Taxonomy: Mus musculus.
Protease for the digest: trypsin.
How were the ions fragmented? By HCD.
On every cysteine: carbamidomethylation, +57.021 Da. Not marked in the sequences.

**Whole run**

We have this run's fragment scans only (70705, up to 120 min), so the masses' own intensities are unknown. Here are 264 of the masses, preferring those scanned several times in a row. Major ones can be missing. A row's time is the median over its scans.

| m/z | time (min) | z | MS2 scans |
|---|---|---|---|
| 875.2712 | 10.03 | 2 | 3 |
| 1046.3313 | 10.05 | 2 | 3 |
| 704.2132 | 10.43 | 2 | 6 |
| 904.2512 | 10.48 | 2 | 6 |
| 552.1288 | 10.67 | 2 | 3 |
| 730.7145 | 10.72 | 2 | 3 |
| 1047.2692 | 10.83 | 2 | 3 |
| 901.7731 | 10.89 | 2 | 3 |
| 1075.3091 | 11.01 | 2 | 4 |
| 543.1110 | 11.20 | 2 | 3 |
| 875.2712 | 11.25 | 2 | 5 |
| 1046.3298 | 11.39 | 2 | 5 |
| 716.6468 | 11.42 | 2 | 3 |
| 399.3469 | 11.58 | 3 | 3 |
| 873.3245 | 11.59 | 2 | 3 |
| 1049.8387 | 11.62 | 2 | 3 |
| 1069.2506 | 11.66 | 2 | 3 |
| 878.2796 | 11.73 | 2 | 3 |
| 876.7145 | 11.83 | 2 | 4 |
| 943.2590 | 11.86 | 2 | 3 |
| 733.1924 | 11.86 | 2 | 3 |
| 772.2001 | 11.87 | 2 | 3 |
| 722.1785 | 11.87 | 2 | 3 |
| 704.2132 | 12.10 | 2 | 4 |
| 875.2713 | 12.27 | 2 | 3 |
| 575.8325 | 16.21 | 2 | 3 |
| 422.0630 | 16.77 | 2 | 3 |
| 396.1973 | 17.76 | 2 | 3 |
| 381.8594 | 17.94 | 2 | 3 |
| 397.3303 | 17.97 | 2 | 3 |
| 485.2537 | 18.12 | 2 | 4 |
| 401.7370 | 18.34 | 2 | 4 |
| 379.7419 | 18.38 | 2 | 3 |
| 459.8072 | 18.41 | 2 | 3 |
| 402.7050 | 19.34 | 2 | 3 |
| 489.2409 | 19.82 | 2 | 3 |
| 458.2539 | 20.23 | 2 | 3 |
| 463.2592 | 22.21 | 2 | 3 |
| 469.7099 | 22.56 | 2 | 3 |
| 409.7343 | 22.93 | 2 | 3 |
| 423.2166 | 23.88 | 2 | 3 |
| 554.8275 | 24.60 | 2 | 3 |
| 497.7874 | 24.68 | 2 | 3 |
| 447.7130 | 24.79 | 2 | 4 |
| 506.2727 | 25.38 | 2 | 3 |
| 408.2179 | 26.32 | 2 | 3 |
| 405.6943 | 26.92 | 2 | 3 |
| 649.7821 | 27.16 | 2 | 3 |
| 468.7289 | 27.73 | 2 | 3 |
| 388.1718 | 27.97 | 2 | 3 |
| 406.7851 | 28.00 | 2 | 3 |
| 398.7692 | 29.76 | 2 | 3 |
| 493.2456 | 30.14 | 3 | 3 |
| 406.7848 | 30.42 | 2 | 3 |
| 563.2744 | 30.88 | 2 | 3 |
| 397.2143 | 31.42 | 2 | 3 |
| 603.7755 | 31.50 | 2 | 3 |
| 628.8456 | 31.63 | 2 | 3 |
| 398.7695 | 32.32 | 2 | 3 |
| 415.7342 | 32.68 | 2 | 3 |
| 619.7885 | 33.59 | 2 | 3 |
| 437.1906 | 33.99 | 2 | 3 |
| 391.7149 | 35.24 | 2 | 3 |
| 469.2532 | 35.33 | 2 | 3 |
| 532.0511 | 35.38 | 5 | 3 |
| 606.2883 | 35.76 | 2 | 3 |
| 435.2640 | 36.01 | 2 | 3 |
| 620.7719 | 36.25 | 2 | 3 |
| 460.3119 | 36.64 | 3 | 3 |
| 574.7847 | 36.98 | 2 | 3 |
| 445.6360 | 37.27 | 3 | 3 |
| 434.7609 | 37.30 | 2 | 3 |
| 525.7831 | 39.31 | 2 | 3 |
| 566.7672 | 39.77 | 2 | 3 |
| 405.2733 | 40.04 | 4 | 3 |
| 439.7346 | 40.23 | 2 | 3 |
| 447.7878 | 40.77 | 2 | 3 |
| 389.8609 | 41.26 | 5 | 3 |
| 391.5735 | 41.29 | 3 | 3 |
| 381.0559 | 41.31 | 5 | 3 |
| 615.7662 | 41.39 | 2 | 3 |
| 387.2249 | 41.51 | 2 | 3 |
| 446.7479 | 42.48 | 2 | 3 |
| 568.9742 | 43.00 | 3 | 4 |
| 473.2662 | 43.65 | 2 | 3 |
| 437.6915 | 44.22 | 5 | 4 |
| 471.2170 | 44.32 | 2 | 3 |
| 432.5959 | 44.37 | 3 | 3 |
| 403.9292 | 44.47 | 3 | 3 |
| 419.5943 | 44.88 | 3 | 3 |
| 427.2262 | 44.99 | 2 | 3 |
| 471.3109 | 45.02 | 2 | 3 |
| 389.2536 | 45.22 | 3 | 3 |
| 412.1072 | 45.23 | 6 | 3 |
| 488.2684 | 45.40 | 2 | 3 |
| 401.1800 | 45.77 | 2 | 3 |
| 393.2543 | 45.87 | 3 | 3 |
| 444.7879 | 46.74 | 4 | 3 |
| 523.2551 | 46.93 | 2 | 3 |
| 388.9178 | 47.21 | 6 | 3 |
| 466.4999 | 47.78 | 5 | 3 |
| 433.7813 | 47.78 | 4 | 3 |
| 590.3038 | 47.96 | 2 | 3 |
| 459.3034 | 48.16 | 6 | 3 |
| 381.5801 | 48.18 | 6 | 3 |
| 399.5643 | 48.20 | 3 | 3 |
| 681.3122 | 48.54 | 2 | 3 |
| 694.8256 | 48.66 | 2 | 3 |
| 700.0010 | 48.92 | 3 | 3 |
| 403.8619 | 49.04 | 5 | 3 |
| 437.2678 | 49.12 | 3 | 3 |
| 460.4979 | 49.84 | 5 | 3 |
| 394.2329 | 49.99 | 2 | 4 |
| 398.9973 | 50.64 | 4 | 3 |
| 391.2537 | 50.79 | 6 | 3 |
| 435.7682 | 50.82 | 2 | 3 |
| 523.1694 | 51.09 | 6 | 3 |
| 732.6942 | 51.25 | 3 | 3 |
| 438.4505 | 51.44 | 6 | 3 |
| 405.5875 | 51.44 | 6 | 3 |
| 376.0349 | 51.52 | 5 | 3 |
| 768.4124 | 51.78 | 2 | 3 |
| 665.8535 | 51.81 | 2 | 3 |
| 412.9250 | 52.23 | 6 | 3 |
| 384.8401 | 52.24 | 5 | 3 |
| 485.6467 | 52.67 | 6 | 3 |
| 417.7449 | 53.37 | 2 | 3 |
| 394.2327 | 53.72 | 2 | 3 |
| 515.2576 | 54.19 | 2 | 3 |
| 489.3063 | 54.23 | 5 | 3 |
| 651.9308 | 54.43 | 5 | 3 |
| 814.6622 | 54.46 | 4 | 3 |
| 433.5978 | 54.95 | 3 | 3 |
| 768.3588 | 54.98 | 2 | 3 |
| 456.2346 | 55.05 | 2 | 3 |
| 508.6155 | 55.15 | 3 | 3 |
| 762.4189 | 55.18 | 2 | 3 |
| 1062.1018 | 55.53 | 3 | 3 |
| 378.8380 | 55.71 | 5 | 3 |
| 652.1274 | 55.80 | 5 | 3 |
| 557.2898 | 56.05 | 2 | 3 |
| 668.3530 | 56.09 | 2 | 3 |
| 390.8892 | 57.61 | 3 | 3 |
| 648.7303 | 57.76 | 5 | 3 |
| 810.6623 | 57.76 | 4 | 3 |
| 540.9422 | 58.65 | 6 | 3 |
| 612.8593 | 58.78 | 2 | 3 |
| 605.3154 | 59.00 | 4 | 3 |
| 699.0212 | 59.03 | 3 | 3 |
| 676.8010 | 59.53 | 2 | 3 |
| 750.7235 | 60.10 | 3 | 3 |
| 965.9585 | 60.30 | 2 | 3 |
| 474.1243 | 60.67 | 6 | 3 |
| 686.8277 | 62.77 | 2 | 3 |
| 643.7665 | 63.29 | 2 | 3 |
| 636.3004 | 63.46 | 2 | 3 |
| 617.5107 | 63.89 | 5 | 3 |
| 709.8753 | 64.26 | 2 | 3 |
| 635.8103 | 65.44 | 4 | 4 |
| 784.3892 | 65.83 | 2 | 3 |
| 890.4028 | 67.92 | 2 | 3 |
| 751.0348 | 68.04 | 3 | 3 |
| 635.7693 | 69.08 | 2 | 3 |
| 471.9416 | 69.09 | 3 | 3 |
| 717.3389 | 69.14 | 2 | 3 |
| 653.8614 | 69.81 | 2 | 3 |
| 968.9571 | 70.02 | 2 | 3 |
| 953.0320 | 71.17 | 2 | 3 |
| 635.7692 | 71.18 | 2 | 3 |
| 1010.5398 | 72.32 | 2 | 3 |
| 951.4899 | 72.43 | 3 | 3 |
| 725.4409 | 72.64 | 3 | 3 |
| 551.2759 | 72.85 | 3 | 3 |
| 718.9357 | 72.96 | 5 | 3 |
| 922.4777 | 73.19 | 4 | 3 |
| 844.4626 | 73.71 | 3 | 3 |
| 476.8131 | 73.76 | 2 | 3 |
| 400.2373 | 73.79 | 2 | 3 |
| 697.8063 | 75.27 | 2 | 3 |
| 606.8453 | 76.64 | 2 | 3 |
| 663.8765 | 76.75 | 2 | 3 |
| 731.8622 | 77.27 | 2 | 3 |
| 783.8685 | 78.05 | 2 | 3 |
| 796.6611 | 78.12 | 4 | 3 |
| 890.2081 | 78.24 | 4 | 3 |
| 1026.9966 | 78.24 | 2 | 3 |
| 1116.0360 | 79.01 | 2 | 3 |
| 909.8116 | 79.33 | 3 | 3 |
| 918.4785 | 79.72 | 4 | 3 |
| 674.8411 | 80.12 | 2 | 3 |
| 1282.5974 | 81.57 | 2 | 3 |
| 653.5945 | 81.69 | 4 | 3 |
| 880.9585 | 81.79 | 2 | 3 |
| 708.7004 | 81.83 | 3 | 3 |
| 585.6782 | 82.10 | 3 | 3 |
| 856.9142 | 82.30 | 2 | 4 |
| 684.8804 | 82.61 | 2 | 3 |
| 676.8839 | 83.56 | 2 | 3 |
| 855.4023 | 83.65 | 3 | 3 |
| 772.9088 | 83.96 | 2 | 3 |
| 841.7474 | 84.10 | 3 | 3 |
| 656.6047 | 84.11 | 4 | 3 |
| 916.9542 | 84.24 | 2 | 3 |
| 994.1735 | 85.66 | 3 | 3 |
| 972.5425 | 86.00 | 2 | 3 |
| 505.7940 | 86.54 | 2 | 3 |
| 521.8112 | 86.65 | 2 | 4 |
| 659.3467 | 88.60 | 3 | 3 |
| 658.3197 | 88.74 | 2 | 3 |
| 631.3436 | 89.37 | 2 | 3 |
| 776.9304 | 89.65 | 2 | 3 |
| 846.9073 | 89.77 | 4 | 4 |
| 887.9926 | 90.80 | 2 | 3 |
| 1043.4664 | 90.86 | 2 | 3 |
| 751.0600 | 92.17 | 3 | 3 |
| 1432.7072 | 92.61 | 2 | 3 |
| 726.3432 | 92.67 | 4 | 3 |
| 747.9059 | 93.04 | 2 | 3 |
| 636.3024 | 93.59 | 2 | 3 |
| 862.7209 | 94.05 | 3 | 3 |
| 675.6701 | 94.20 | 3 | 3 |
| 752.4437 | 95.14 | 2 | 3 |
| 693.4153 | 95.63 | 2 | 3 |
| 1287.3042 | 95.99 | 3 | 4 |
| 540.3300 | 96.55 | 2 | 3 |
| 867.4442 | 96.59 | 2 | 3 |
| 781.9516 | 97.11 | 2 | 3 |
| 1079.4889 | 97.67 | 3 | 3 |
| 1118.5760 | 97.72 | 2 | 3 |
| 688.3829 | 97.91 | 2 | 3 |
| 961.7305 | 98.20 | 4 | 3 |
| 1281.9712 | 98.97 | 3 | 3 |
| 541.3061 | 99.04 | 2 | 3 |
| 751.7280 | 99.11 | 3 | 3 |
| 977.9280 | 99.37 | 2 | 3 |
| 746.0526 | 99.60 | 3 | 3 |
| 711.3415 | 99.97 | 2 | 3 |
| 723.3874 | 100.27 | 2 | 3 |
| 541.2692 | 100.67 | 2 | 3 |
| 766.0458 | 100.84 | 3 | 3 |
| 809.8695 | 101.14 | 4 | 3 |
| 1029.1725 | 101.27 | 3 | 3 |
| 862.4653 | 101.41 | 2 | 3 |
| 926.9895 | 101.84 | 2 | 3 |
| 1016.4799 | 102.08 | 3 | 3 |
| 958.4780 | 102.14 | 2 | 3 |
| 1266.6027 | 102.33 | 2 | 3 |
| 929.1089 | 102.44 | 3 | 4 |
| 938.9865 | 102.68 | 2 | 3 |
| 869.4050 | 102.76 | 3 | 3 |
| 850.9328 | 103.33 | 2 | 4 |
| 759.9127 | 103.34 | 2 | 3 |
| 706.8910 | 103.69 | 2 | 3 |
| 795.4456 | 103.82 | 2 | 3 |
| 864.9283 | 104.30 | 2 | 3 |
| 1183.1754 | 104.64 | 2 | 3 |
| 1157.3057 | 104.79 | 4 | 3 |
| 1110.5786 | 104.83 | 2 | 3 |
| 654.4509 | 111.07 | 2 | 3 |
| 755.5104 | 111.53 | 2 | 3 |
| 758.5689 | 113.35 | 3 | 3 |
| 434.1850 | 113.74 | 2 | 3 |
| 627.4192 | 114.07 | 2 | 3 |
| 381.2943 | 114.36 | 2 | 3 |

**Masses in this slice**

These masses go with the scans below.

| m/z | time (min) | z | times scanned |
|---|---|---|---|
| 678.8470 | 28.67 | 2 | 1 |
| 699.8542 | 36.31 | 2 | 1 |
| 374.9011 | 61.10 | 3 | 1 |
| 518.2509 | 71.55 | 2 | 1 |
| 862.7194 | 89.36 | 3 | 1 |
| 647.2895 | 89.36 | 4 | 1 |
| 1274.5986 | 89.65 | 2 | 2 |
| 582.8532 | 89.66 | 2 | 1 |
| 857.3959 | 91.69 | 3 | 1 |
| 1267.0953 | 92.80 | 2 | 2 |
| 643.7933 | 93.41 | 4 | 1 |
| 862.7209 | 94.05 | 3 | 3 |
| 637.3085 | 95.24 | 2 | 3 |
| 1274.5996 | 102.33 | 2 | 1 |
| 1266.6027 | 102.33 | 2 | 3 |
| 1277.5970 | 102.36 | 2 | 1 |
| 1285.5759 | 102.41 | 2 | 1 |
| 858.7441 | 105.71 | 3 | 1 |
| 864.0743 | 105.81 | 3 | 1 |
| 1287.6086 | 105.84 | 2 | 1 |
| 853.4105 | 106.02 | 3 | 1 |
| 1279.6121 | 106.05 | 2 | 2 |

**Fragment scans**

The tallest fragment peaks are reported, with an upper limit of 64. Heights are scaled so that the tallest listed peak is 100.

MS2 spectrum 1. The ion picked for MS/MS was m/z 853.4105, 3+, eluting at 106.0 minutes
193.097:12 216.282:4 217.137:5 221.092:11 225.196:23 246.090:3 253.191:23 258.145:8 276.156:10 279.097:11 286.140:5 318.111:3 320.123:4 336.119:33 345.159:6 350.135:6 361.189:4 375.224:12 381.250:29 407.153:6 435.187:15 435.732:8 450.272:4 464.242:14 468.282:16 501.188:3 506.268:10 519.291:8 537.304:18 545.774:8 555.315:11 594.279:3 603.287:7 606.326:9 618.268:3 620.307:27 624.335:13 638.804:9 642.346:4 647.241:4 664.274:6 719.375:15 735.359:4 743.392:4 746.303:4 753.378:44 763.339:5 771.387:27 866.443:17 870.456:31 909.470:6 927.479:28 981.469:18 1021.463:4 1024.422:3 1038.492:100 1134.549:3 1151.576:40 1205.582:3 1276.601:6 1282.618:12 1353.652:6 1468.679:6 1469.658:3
Peaks accounted for: 276.156: y2, 375.224: y3, 506.268: y4, 620.307: y5, 719.375: y6, 866.443: y7, 981.469: y8, 1038.492: y9, 1151.576: y10, 1282.618: y11, 1353.652: y12, 1468.679: y13, 253.191: b2, 381.250: b3, 468.282: b4, 555.315: b5, 642.346: b6, 771.387: b7, 870.456: b8, 927.479: b9, 1276.601: b12, 258.145: y2-18, 603.287: y5-17, 1021.463: y9-17, 1134.549: y10-17, 450.272: b4-18, 537.304: b5-18, 624.335: b6-18, 753.378: b7-18, 909.470: b9-18, 225.196: a2, 743.392: a7, 193.097: int GY-28, 221.092: int GY, 246.090: int NM, 279.097: int YD, 286.140: int EVG, 318.111: int DAM, 320.123: int GDF, 336.119: int GYD, 345.159: int VNM, 350.135: int YDA, 361.189: int FVN, 407.153: int GYDA, 435.187: int VGYD
First choice: [Delta:H(2)C(2)]-ILQSSSEVGYDAMLGDFVNMVEK
ID confidence: fairly high

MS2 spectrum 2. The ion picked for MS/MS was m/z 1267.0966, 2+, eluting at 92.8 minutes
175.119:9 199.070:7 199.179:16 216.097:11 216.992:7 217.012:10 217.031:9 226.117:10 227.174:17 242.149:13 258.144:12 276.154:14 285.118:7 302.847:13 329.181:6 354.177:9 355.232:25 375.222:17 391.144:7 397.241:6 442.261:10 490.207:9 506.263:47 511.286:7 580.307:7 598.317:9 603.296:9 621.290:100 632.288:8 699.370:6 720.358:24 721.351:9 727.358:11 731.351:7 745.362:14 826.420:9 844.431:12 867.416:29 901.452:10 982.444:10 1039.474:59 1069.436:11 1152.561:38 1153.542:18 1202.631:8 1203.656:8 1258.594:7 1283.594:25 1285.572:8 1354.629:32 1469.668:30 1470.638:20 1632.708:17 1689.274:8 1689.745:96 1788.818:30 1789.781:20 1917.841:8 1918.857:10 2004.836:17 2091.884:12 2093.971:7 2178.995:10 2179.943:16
Compared with scan 1, the neutral mass is about 25.03 Da lighter. Shared peaks include scan 1's y2, y3 and y4.
Peaks accounted for: 276.154: y2, 375.222: y3, 506.263: y4, 621.290: y5, 720.358: y6, 867.416: y7, 982.444: y8, 1039.474: y9, 1152.561: y10, 1283.594: y11, 1354.629: y12, 1469.668: y13, 1632.708: y14, 1689.745: y15, 1788.818: y16, 1917.841: y17, 2091.884: y19, 2178.995: y20, 227.174: b2, 355.232: b3, 442.261: b4, 745.362: b7, 844.431: b8, 901.452: b9, 258.144: y2-18, 511.286: b5-18, 598.317: b6-18, 727.358: b7-18, 826.420: b8-18, 199.179: a2, 1258.594: parent-17^2+, 216.097: int QS, 242.149: int LQ, 329.181: int LQS, 391.144: int SSSE, 1918.857: y17 M+1
First choice: ILQSSSEVGYDAMLGDFVN[Deamidated]MVEK
ID confidence: high

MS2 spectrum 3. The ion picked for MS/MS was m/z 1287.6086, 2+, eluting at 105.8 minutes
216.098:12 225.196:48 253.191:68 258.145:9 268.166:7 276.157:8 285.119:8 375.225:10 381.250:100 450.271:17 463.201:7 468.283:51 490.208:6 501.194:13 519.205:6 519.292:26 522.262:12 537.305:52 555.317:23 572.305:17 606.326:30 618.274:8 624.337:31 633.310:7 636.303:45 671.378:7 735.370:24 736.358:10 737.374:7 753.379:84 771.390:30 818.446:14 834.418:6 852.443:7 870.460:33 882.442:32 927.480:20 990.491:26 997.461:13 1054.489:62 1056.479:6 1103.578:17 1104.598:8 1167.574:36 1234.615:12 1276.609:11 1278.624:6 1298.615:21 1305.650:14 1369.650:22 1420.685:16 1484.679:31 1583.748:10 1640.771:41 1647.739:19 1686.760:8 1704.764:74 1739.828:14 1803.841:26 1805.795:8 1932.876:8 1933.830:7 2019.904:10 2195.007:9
Relative to scan 1, the neutral mass is about 15.99 Da heavier. Shared peaks include scan 1's b4, b5, b7, b8, b9, b12, y2 and y3. Shifted by that mass: that scan's y4 to 522.262, y5 to 636.303, y6 to 735.370, y7 to 882.442, y8 to 997.461.
Peaks accounted for: 276.157: y2, 375.225: y3, 522.262: y4, 636.303: y5, 735.370: y6, 882.442: y7, 997.461: y8, 1054.489: y9, 1167.574: y10, 1298.615: y11, 1369.650: y12, 1484.679: y13, 1647.739: y14, 1704.764: y15, 1803.841: y16, 1932.876: y17, 2019.904: y18, 253.191: b2, 381.250: b3, 468.283: b4, 555.317: b5, 771.390: b7, 870.460: b8, 927.480: b9, 1276.609: b12, 258.145: y2-18, 572.305: y5-64, 671.378: y6-64, 818.446: y7-64, 990.491: y9-64, 1103.578: y10-64, 1234.615: y11-64, 1305.650: y12-64, 1420.685: y13-64, 1583.748: y14-64, 1640.771: y15-64, 1686.760: y15-18, 1739.828: y16-64, 450.271: b4-18, 537.305: b5-18, 624.337: b6-18, 753.379: b7-18, 852.443: b8-18, 225.196: a2, 216.098: int QS
First choice: [Delta:H(2)C(2)]-ILQSSSEVGYDAMLGDFVNM[Oxidation]VEK
ID confidence: fairly high

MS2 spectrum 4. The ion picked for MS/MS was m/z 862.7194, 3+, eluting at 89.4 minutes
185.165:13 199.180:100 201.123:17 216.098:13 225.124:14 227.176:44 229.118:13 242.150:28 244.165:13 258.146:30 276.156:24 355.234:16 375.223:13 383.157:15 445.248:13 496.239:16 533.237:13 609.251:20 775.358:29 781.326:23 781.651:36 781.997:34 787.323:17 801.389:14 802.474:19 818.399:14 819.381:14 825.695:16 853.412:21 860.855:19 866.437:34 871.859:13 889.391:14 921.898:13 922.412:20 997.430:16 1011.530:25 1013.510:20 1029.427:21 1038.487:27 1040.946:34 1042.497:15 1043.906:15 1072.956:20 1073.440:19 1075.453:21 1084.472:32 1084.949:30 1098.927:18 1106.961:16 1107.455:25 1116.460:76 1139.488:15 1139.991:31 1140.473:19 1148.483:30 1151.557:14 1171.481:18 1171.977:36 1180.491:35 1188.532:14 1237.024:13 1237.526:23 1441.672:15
Against scan 1, this peptide measures about 27.93 Da heavier. The peaks in common include that scan's y2, y3, y7, y9 and y10.
Peaks accounted for: 276.156: y2, 375.223: y3, 866.437: y7, 1038.487: y9, 1151.557: y10, 871.859: y15^2+, 1029.427: y18^2+, 1072.956: y19^2+, 1116.460: y20^2+, 1180.491: y21^2+, 787.323: y21^3+, 1237.024: y22^2+, 227.176: b2, 355.234: b3, 258.146: y2-18, 997.430: y18-64^2+, 1040.946: y19-64^2+, 1107.455: y20-18^2+, 1148.483: y21-64^2+, 1171.481: y21-18^2+, 1171.977: y21-17^2+, 199.180: a2, 1237.526: y22^2+ M+1
First choice: ILQSSSEVGYDAM[Oxidation]LGDFVNMVEK with a calcium ion in place of two protons (+37.947 Da); the site is not settled
ID confidence: fairly high

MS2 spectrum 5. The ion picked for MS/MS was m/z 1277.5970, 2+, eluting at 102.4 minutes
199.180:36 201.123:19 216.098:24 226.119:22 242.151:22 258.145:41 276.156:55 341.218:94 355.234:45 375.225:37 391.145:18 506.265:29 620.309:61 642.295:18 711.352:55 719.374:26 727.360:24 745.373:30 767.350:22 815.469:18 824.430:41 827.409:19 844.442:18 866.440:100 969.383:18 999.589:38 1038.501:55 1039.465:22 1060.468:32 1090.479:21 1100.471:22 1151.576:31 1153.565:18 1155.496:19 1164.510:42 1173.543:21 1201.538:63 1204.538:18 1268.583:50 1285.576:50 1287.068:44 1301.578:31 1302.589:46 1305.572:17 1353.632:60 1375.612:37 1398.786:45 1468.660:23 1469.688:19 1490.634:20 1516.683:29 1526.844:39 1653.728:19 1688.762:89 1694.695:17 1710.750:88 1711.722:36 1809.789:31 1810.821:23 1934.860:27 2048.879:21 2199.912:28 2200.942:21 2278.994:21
Against scan 1, the neutral mass is about 4.03 Da lighter. Recurring here: scan 1's y3, y4, y5, y6, y7, y9, y10 and y12.
Peaks accounted for: 276.156: y2, 375.225: y3, 506.265: y4, 620.309: y5, 719.374: y6, 866.440: y7, 1038.501: y9, 1151.576: y10, 1353.632: y12, 1653.728: y14, 1710.750: y15, 1809.789: y16, 1100.471: y20^2+, 1164.510: y21^2+, 355.234: b3, 745.373: b7, 844.442: b8, 1201.538: b11, 1516.683: b14, 1688.762: b16, 1934.860: b18, 2278.994: b21, 258.145: y2-18, 1155.496: y21-18^2+, 727.360: b7-18, 827.409: b8-17, 199.180: a2, 1173.543: a11, 1268.583: parent-18^2+, 216.098: int QS, 242.151: int LQ, 391.145: int SSSE
First choice: ILQSSSEVGYDAMLGDFVNMVEK with a sodium ion in place of a proton (+21.982 Da) (unlocalised)
ID confidence: fairly high

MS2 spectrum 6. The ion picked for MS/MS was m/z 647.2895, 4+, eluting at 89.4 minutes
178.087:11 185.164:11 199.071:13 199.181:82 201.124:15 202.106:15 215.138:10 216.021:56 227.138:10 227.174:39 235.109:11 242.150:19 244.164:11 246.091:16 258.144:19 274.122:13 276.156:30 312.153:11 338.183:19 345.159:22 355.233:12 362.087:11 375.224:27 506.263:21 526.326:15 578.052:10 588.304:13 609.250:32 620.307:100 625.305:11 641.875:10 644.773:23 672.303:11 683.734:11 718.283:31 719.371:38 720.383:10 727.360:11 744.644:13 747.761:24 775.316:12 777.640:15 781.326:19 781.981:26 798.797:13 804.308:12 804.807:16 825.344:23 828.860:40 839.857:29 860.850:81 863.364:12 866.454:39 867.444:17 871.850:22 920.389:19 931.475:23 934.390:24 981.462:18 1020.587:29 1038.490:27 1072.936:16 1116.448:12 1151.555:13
The same neutral mass as scan 4, in a different charge state and at about the same time. Shared peaks include scan 4's y2, y3, y7, y9, y10, y15^2+, y19^2+ and y20^2+.
Peaks accounted for: 276.156: y2, 375.224: y3, 506.263: y4, 620.307: y5, 719.371: y6, 866.454: y7, 981.462: y8, 1038.490: y9, 1151.555: y10, 871.850: y15^2+, 1072.936: y19^2+, 1116.448: y20^2+, 227.174: b2, 355.233: b3, 258.144: y2-18, 839.857: y15-64^2+, 727.360: b7-18, 199.181: a2, 345.159: int VNM
First choice: ILQSSSEVGYDAM[Oxidation]LGDFVNMVEK with a calcium ion in place of two protons (+37.947 Da); the site is not settled
ID confidence: fairly high

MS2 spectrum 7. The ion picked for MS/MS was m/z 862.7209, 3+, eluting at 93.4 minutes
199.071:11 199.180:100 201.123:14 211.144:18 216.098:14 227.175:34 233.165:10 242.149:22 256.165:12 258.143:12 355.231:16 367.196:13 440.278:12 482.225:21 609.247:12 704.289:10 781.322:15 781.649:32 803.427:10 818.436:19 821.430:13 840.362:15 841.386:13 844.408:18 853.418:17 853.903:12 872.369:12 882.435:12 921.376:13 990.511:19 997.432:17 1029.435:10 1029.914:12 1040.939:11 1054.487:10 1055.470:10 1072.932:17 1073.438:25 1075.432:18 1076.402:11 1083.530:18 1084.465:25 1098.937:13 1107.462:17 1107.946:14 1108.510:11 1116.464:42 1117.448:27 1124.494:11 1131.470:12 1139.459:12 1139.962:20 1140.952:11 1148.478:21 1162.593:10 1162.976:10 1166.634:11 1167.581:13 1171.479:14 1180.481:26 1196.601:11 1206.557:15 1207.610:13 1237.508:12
Peaks accounted for: 882.435: y7, 1054.487: y9, 1167.581: y10, 1029.435: y18^2+, 1072.932: y19^2+, 1116.464: y20^2+, 1180.481: y21^2+, 227.175: b2, 355.231: b3, 258.143: y2-18, 818.436: y7-64, 997.432: y18-64^2+, 1084.465: y20-64^2+, 1107.462: y20-18^2+, 1107.946: y20-17^2+, 1171.479: y21-18^2+, 199.180: a2, 841.386: parent-64^3+, 1073.438: y19^2+ M+1
First choice: ILQSSSEVGYDAMLGDFVNM[Oxidation]VEK and a potassium ion in place of a proton (+37.956 Da), position not fixed by the fragments
ID confidence: low

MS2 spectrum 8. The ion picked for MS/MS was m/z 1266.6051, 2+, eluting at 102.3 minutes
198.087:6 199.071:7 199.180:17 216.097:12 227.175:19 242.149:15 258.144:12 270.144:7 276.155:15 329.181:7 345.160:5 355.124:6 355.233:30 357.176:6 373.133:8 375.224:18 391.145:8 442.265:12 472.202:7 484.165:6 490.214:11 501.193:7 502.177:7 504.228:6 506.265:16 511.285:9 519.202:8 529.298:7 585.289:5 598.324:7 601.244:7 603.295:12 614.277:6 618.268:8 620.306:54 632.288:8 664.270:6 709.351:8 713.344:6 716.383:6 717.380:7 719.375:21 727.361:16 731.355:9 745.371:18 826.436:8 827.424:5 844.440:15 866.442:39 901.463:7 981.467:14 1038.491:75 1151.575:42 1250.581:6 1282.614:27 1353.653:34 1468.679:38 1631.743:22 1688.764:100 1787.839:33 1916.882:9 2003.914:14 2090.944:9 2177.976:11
Relative to scan 2, this peptide measures about 0.98 Da lighter. Recurring here: scan 2's b3, b4, b7, b8, b9, y2, y3 and y4. Shifted by that mass: that scan's y5 to 620.306, y6 to 719.375, y7 to 866.442, y8 to 981.467, y9 to 1038.491.
Peaks accounted for: 276.155: y2, 375.224: y3, 506.265: y4, 620.306: y5, 719.375: y6, 866.442: y7, 981.467: y8, 1038.491: y9, 1151.575: y10, 1282.614: y11, 1353.653: y12, 1468.679: y13, 1631.743: y14, 1688.764: y15, 1787.839: y16, 1916.882: y17, 2003.914: y18, 2090.944: y19, 2177.976: y20, 227.175: b2, 355.233: b3, 442.265: b4, 529.298: b5, 745.371: b7, 844.440: b8, 901.463: b9, 1250.581: b12, 258.144: y2-18, 511.285: b5-18, 598.324: b6-18, 727.361: b7-18, 826.436: b8-18, 199.180: a2, 717.380: a7, 198.087: int QS-18, 216.097: int QS, 242.149: int LQ, 329.181: int LQS, 345.160: int VNM, 391.145: int SSSE
First choice: ILQSSSEVGYDAMLGDFVNMVEK
ID confidence: high

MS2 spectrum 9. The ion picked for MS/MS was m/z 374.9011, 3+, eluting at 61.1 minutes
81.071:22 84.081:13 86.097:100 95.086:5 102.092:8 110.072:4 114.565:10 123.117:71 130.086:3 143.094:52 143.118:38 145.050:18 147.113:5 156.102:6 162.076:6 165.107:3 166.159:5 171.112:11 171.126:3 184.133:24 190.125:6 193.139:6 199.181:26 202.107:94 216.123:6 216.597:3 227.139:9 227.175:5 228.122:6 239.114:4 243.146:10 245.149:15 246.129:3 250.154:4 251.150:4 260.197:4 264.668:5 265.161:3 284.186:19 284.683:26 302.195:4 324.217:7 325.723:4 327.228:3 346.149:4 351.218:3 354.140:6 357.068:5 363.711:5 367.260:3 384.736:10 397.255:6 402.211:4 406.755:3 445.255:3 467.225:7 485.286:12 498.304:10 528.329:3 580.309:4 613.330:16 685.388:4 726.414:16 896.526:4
Peaks accounted for: 147.113: y1, 260.197: y2, 397.255: y3, 498.304: y4, 613.330: y5, 726.414: y6, 363.711: y6^2+, 896.526: y8, 227.175: b2, 130.086: y1-17, 199.181: a2, 354.140: int DTH, 467.225: int LDTH, 84.081: imm. K-17, 86.097: imm. L/I, 110.072: imm. H
First choice: ILGLLDTHLK
ID confidence: high

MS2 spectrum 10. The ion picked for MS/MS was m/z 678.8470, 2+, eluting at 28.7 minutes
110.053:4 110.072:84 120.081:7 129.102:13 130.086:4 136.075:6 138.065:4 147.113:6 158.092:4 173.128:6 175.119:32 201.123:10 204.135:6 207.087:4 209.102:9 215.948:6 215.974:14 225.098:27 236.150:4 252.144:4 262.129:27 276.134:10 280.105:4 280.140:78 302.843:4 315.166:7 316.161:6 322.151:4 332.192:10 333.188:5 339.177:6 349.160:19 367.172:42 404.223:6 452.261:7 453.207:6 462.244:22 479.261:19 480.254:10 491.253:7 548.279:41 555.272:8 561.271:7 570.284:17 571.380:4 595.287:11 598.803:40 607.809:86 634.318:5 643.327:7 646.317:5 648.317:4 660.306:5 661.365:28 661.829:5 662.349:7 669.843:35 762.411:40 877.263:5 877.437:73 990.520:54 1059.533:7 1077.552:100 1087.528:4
Peaks accounted for: 175.119: y1, 333.188: y3, 404.223: y4, 491.253: y5, 548.279: y6, 661.365: y7, 762.411: y8, 877.437: y9, 990.520: y10, 1077.552: y11, 607.809: y12^2+, 643.327: y13^2+, 280.140: b3, 367.172: b4, 480.254: b5, 595.287: b6, 158.092: y1-17, 316.161: y3-17, 1059.533: y11-18, 598.803: y12-18^2+, 634.318: y13-18^2+, 262.129: b3-18, 349.160: b4-18, 462.244: b5-18, 252.144: a3, 339.177: a4, 452.261: a5, 669.843: parent-18^2+, 173.128: int SI-28, 201.123: int SI, 207.087: int HS-18, 209.102: int AH, 225.098: int HS, 453.207: int HSID, 110.072: imm. H
First choice: AAHSIDTLGSASAR
ID confidence: high

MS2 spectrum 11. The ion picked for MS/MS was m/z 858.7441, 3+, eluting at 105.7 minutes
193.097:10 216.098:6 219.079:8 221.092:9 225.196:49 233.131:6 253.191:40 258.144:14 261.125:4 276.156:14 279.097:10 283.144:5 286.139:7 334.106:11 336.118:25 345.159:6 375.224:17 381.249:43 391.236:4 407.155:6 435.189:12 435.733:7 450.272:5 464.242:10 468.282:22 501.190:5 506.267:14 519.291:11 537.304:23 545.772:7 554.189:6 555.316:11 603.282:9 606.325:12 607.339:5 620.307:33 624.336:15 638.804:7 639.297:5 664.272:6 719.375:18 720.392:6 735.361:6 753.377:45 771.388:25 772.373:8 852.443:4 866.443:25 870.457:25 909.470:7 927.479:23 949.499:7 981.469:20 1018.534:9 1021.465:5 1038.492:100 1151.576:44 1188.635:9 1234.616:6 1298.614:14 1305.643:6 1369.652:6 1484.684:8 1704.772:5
Same neutral mass as scan 3, in a different charge state and at about the same time. A modification may sit on another residue here, which would move the fragments between the two sites. Recurring here: that scan's b8, b9, y2, y3, y11, y12, y13 and y15.
Peaks accounted for: 276.156: y2, 375.224: y3, 506.267: y4, 620.307: y5, 719.375: y6, 866.443: y7, 981.469: y8, 1038.492: y9, 1151.576: y10, 1298.614: y11, 1369.652: y12, 1484.684: y13, 1704.772: y15, 253.191: b2, 381.249: b3, 468.282: b4, 555.316: b5, 771.388: b7, 870.457: b8, 927.479: b9, 258.144: y2-18, 603.282: y5-17, 1021.465: y9-17, 1234.616: y11-64, 1305.643: y12-64, 450.272: b4-18, 537.304: b5-18, 624.336: b6-18, 753.377: b7-18, 852.443: b8-18, 909.470: b9-18, 225.196: a2, 193.097: int GY-28, 216.098: int QS, 219.079: int AM[Oxidation], 221.092: int GY, 233.131: int M[Oxidation]L-28, 261.125: int M[Oxidation]L, 279.097: int YD, 286.139: int EVG, 334.106: int DAM[Oxidation], 336.118: int GYD, 345.159: int VNM, 407.155: int GYDA, 435.189: int VGYD
First choice: [Delta:H(2)C(2)]-ILQSSSEVGYDAM[Oxidation]LGDFVNMVEK
ID confidence: fairly high

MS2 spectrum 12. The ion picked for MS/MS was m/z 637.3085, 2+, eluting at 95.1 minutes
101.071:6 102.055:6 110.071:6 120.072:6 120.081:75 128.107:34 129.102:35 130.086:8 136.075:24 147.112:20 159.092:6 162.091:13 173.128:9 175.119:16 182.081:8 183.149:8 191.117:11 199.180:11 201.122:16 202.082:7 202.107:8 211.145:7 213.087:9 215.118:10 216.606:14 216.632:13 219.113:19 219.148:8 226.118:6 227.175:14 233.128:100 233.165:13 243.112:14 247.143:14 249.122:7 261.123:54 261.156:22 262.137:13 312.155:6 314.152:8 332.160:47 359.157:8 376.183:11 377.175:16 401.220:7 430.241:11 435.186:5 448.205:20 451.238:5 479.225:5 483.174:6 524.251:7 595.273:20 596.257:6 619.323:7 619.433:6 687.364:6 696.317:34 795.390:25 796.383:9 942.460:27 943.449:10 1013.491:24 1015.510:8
Peaks accounted for: 147.112: y1, 262.137: y2, 448.205: y4, 595.273: y5, 696.317: y6, 795.390: y7, 942.460: y8, 1013.491: y9, 261.123: b2, 332.160: b3, 479.225: b4, 129.102: y1-18, 130.086: y1-17, 359.157: y3-18, 243.112: b2-18, 314.152: b3-18, 233.128: a2, 173.128: int VT-28, 191.117: int FA-28, 201.122: int VT, 219.113: int FA, 219.148: int FV-28, 247.143: int FV, 249.122: int TF, 435.186: int TFAD, 120.081: imm. F
First choice: [Acetyl]-AFAFVTFADDK
ID confidence: fairly high

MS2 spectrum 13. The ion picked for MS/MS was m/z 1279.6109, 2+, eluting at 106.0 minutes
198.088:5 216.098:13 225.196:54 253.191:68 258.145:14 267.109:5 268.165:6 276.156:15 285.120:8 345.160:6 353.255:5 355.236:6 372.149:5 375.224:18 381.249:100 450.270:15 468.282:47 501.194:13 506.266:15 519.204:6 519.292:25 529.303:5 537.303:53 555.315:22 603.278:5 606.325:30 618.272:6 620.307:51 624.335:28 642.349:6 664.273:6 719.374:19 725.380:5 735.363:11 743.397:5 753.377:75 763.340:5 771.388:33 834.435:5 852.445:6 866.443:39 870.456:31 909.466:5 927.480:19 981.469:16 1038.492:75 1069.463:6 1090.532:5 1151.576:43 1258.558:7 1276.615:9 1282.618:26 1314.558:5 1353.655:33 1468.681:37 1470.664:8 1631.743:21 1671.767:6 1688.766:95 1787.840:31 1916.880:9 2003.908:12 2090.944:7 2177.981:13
The same neutral mass as scan 1, in a different charge state and at about the same time. Recurring here: scan 1's y6, y7, y8, y9, y10, y11, y12 and y13.
Peaks accounted for: 276.156: y2, 375.224: y3, 506.266: y4, 620.307: y5, 719.374: y6, 866.443: y7, 981.469: y8, 1038.492: y9, 1151.576: y10, 1282.618: y11, 1353.655: y12, 1468.681: y13, 1631.743: y14, 1688.766: y15, 1787.840: y16, 1916.880: y17, 2003.908: y18, 2090.944: y19, 2177.981: y20, 253.191: b2, 381.249: b3, 468.282: b4, 555.315: b5, 642.349: b6, 771.388: b7, 870.456: b8, 927.480: b9, 1090.532: b10, 1276.615: b12, 258.145: y2-18, 603.278: y5-17, 450.270: b4-18, 537.303: b5-18, 624.335: b6-18, 753.377: b7-18, 852.445: b8-18, 909.466: b9-18, 225.196: a2, 353.255: a3, 743.397: a7, 198.088: int QS-18, 216.098: int QS, 345.160: int VNM
First choice: [Delta:H(2)C(2)]-ILQSSSEVGYDAMLGDFVNMVEK
ID confidence: fairly high

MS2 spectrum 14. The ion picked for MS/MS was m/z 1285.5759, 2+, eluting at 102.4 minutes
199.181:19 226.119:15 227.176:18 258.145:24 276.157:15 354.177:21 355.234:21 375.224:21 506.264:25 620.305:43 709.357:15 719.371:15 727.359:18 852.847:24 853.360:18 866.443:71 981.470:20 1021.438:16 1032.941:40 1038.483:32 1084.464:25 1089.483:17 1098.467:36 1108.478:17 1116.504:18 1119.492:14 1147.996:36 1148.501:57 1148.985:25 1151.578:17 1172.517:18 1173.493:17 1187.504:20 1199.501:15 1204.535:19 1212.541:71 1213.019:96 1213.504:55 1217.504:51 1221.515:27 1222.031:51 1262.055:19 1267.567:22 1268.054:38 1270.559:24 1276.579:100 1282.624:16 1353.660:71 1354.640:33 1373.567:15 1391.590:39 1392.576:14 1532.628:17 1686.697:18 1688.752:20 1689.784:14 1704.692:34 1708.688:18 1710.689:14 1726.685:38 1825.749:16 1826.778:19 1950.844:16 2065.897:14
Against scan 6, the neutral mass is about 15.99 Da lighter. Recurring here: that scan's y3, y4, y5, y6, y7, y8, y9 and y10. Shifted by that mass, divided by the ion's charge: that scan's y20^2+ to 1108.478.
Peaks accounted for: 276.157: y2, 375.224: y3, 506.264: y4, 620.305: y5, 719.371: y6, 866.443: y7, 981.470: y8, 1038.483: y9, 1151.578: y10, 1282.624: y11, 1353.660: y12, 1726.685: y15, 1825.749: y16, 1021.438: y18^2+, 1108.478: y20^2+, 227.176: b2, 355.234: b3, 1217.504: b11, 1704.692: b16, 1950.844: b18, 258.145: y2-18, 1708.688: y15-18, 727.359: b7-18, 1199.501: b11-18, 1686.697: b16-18, 199.181: a2, 1276.579: parent-18^2+
First choice: ILQSSSEVGYDAMLGDFVNMVEK with a calcium ion in place of two protons (+37.947 Da); the site is not settled
ID confidence: fairly high

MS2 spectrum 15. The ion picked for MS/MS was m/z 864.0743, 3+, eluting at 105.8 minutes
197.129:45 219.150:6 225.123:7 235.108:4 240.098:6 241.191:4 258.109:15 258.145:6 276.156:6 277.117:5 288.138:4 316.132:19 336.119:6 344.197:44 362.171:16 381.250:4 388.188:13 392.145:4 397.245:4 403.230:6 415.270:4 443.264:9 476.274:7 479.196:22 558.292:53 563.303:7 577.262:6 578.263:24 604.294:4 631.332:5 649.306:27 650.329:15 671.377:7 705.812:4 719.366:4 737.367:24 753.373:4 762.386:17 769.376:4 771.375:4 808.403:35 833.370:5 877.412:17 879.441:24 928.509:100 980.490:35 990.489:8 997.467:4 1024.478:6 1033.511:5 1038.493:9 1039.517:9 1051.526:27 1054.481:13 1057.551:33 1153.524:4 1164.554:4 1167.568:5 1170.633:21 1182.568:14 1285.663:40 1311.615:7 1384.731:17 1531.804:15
Peaks accounted for: 276.156: y2, 997.467: y8, 1054.481: y9, 1167.568: y10, 397.245: b3, 258.145: y2-18, 671.377: y6-64, 990.489: y9-64, 769.376: b7-18, 241.191: a2
First choice: [Acetyl]-ILQSSSEVGYDAMLGDFVNM[Oxidation]VEK
ID confidence: very low

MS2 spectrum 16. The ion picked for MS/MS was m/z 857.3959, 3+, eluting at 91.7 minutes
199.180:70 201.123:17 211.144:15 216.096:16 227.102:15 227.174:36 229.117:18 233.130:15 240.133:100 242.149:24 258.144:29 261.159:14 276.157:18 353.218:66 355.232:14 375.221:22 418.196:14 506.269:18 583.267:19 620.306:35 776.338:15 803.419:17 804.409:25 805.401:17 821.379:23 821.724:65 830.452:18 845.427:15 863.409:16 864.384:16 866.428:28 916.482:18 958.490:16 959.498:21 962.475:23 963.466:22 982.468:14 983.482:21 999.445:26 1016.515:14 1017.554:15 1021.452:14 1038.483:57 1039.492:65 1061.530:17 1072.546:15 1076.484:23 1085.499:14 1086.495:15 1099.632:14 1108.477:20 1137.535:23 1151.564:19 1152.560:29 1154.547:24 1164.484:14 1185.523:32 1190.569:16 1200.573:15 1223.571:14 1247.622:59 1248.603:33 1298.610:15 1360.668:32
Against scan 5, this peptide measures about 15.99 Da heavier. Shared peaks include scan 5's b3, y2, y3, y4, y5, y9 and y10. Shifted by that mass, divided by the ion's charge: that scan's y20^2+ to 1108.477.
Peaks accounted for: 276.157: y2, 375.221: y3, 506.269: y4, 620.306: y5, 1038.483: y9, 1151.564: y10, 1298.610: y11, 1021.452: y18^2+, 1108.477: y20^2+, 227.174: b2, 355.232: b3, 866.428: b8, 1086.495: b10, 258.144: y2-18, 963.466: y8-18, 199.180: a2, 1039.492: y9 M+1
First choice: ILQSSSEVGYDAM[Oxidation]LGDFVNMVEK with a sodium ion in place of a proton (+21.982 Da); the site is not settled
ID confidence: fairly high

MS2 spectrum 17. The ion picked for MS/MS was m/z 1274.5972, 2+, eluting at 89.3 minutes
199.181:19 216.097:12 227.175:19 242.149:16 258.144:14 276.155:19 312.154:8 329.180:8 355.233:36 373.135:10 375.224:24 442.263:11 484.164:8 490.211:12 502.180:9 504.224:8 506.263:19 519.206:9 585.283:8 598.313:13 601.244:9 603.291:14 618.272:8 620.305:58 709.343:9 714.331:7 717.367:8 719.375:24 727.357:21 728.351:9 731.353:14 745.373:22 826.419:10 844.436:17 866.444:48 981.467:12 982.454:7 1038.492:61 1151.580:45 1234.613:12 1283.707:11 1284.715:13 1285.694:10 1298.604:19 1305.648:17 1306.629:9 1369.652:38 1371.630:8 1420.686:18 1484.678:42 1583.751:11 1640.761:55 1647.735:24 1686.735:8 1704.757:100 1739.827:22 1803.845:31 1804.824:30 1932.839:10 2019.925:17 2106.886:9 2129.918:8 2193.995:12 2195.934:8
Against scan 8, the neutral mass is about 15.98 Da heavier. The peaks in common include scan 8's y3, y4, y5, y6, y7, y8, y9 and y10. Moved by the same mass: scan 8's y11 to 1298.604, y12 to 1369.652, y13 to 1484.678, y14 to 1647.735, y15 to 1704.757.
Peaks accounted for: 276.155: y2, 375.224: y3, 506.263: y4, 620.305: y5, 719.375: y6, 866.444: y7, 981.467: y8, 1038.492: y9, 1151.580: y10, 1298.604: y11, 1369.652: y12, 1484.678: y13, 1647.735: y14, 1704.757: y15, 1803.845: y16, 2019.925: y18, 227.175: b2, 355.233: b3, 442.263: b4, 745.373: b7, 844.436: b8, 258.144: y2-18, 1234.613: y11-64, 1305.648: y12-64, 1420.686: y13-64, 1640.761: y15-64, 1686.735: y15-18, 1739.827: y16-64, 598.313: b6-18, 727.357: b7-18, 728.351: b7-17, 826.419: b8-18, 199.181: a2, 216.097: int QS, 242.149: int LQ, 329.180: int LQS
First choice: ILQSSSEVGYDAM[Oxidation]LGDFVNMVEK
ID confidence: high

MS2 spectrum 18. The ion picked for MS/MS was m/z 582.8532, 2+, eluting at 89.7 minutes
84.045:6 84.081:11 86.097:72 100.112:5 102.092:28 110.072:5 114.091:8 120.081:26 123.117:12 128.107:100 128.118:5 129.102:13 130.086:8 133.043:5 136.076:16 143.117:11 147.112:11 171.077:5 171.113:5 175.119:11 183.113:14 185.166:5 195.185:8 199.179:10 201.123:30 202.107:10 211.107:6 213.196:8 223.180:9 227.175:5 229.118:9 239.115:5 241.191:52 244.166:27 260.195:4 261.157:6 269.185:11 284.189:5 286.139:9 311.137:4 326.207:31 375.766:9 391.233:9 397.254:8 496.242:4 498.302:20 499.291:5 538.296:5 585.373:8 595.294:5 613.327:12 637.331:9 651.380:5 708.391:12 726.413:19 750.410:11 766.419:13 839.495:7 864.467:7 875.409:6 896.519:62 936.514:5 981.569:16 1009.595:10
Relative to scan 9, the neutral mass is about 42.01 Da heavier. Recurring here: that scan's y1, y2, y3, y4, y5, y6 and y8. Shifted by that mass: scan 9's b2 to 269.185.
Peaks accounted for: 147.112: y1, 260.195: y2, 397.254: y3, 498.302: y4, 613.327: y5, 726.413: y6, 839.495: y7, 896.519: y8, 1009.595: y9, 269.185: b2, 326.207: b3, 129.102: y1-18, 130.086: y1-17, 128.107: a1, 241.191: a2, 143.117: int LG-28, 171.113: int LG, 199.179: int LL-28, 201.123: int LD-28, 227.175: int LL, 229.118: int LD, 239.115: int TH, 84.081: imm. K-17, 86.097: imm. L/I, 110.072: imm. H
First choice: [Acetyl]-ILGLLDTHLK
ID confidence: fairly high

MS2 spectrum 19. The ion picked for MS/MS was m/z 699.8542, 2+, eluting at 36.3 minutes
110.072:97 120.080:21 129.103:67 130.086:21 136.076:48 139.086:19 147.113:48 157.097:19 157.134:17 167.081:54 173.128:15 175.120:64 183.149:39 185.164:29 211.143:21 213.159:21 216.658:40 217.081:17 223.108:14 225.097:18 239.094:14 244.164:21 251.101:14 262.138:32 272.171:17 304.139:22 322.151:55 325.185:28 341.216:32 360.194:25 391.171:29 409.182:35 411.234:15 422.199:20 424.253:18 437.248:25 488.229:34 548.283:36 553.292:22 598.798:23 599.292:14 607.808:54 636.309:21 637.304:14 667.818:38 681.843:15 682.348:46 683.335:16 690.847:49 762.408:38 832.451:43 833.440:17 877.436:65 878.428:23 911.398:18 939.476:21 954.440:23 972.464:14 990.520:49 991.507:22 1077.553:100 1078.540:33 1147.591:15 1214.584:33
Compared with scan 10, the neutral mass is about 42.01 Da heavier. The peaks in common include that scan's y1, y6, y8, y9, y10, y11 and y12^2+. Shifted by that mass: scan 10's b3 to 322.151, b4 to 409.182.
Peaks accounted for: 175.120: y1, 548.283: y6, 762.408: y8, 877.436: y9, 990.520: y10, 1077.553: y11, 607.808: y12^2+, 322.151: b3, 409.182: b4, 598.798: y12-18^2+, 599.292: y12-17^2+, 167.081: b2-18, 304.139: b3-18, 391.171: b4-18, 157.097: a2, 690.847: parent-18^2+, 217.081: int DT, 225.097: int HS, 110.072: imm. H
First choice: [Acetyl]-AAHSIDTLGSASAR
ID confidence: medium

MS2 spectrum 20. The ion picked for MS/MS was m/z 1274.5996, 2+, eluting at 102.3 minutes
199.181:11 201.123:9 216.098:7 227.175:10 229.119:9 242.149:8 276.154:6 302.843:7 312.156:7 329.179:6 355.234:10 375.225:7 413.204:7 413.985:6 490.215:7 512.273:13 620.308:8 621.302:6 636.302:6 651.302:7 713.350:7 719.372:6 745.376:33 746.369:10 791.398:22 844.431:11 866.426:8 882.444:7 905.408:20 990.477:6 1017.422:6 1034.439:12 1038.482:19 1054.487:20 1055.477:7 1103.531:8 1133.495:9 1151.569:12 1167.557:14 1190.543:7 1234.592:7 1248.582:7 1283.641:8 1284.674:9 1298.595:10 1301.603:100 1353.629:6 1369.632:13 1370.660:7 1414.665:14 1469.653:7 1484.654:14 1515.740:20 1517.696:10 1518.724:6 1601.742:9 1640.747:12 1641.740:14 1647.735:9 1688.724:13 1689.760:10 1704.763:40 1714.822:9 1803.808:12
The same precursor as scan 17, but 13 min later. A modification may sit on another residue here, which would move the fragments between the two sites. The peaks in common include that scan's y2, y3, y11, y12, y13, y14, y15 and y16.
Peaks accounted for: 276.154: y2, 375.225: y3, 636.302: y5, 882.444: y7, 1054.487: y9, 1167.557: y10, 1298.595: y11, 1369.632: y12, 1484.654: y13, 1647.735: y14, 1704.763: y15, 1803.808: y16, 227.175: b2, 355.234: b3, 745.376: b7, 844.431: b8, 512.273: b5-17, 199.181: a2, 329.179: int LQS
First choice: ILQSSSEVGYDAMLGDFVNM[Oxidation]VEK
ID confidence: medium
Close rivals: ILQSSSEVGYDAM[Oxidation]LGDFVNMVEK (very low)

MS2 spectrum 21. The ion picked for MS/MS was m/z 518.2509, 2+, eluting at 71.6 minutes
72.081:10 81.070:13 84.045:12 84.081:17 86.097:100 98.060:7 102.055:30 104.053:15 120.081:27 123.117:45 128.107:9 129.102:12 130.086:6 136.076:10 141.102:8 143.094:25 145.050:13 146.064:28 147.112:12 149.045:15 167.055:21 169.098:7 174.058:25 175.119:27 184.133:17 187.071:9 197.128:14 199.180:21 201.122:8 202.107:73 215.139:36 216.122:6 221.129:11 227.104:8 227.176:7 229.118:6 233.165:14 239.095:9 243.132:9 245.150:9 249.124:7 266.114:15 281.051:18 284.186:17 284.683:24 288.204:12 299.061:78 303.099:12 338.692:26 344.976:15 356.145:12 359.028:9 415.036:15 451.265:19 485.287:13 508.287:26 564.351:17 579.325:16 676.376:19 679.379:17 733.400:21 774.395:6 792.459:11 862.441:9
Peaks accounted for: 175.119: y1, 288.204: y2, 451.265: y3, 508.287: y4, 579.325: y5, 676.376: y6, 338.692: y6^2+, 733.400: y7, 862.441: y8, 174.058: b1, 303.099: b2, 146.064: a1, 84.045: imm. E-18, 86.097: imm. L/I, 102.055: imm. E, 104.053: imm. M, 136.076: imm. Y
First choice: [Acetyl]-MEGPAGYLR
ID confidence: high

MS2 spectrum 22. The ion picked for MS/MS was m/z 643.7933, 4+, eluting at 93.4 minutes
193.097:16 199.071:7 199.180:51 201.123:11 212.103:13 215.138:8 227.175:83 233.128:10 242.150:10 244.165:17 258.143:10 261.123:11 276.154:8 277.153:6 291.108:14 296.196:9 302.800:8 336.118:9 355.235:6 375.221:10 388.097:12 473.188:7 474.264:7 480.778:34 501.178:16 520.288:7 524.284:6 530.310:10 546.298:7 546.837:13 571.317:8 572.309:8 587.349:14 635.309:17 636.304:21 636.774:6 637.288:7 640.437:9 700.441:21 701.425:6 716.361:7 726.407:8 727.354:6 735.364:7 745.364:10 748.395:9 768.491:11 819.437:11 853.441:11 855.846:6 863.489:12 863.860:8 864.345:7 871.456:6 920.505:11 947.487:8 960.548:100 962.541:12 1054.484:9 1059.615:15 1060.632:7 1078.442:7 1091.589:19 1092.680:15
Peaks accounted for: 276.154: y2, 375.221: y3, 636.304: y5, 735.364: y6, 1078.442: y9, 227.175: b2, 355.235: b3, 745.364: b7, 258.143: y2-18, 855.846: y15-18^2+, 727.354: b7-18, 199.180: a2, 336.118: int GYD
First choice: ILQSSSEVGYDAMLGDFVNM[Oxidation]VEK with an aluminium ion in place of three protons (+23.958 Da); the site is not settled
ID confidence: low

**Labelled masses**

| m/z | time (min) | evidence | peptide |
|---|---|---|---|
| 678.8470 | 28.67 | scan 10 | AAHSIDTLGSASAR |
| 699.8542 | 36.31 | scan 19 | [Acetyl]-AAHSIDTLGSASAR (uncertain) |
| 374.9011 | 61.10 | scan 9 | ILGLLDTHLK |
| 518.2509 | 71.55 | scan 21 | [Acetyl]-MEGPAGYLR |
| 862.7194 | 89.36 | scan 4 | ILQSSSEVGYDAM[Oxidation]LGDFVNMVEK + a calcium ion in place of two protons (+37.947 Da) (site open) |
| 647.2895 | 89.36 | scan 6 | ILQSSSEVGYDAM[Oxidation]LGDFVNMVEK, carrying a calcium ion in place of two protons (+37.947 Da) at an undetermined site |
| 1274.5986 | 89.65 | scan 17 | ILQSSSEVGYDAM[Oxidation]LGDFVNMVEK |
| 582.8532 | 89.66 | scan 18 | [Acetyl]-ILGLLDTHLK |
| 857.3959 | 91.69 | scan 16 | ILQSSSEVGYDAM[Oxidation]LGDFVNMVEK, carrying a sodium ion in place of a proton (+21.982 Da) at an undetermined site |
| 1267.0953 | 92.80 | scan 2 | ILQSSSEVGYDAMLGDFVN[Deamidated]MVEK |
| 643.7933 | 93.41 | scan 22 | ILQSSSEVGYDAMLGDFVNM[Oxidation]VEK with an aluminium ion in place of three protons (+23.958 Da); the site is not settled (only a guess) |
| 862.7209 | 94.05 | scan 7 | ILQSSSEVGYDAMLGDFVNM[Oxidation]VEK with a potassium ion in place of a proton (+37.956 Da) (unlocalised) (only a guess) |
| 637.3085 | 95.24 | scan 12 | [Acetyl]-AFAFVTFADDK |
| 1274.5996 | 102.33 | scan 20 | ILQSSSEVGYDAMLGDFVNM[Oxidation]VEK (site uncertain) |
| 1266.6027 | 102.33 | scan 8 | ILQSSSEVGYDAMLGDFVNMVEK |
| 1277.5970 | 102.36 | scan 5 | ILQSSSEVGYDAMLGDFVNMVEK plus a sodium ion in place of a proton (+21.982 Da), site not determined |
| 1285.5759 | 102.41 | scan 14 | ILQSSSEVGYDAMLGDFVNMVEK + a calcium ion in place of two protons (+37.947 Da) (site open) |
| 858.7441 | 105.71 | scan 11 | [Delta:H(2)C(2)]-ILQSSSEVGYDAM[Oxidation]LGDFVNMVEK |
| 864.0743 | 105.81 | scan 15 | [Acetyl]-ILQSSSEVGYDAMLGDFVNM[Oxidation]VEK (only a guess) |
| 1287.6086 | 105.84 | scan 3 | [Delta:H(2)C(2)]-ILQSSSEVGYDAMLGDFVNM[Oxidation]VEK |
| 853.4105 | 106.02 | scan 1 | [Delta:H(2)C(2)]-ILQSSSEVGYDAMLGDFVNMVEK |
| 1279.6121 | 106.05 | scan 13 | [Delta:H(2)C(2)]-ILQSSSEVGYDAMLGDFVNMVEK |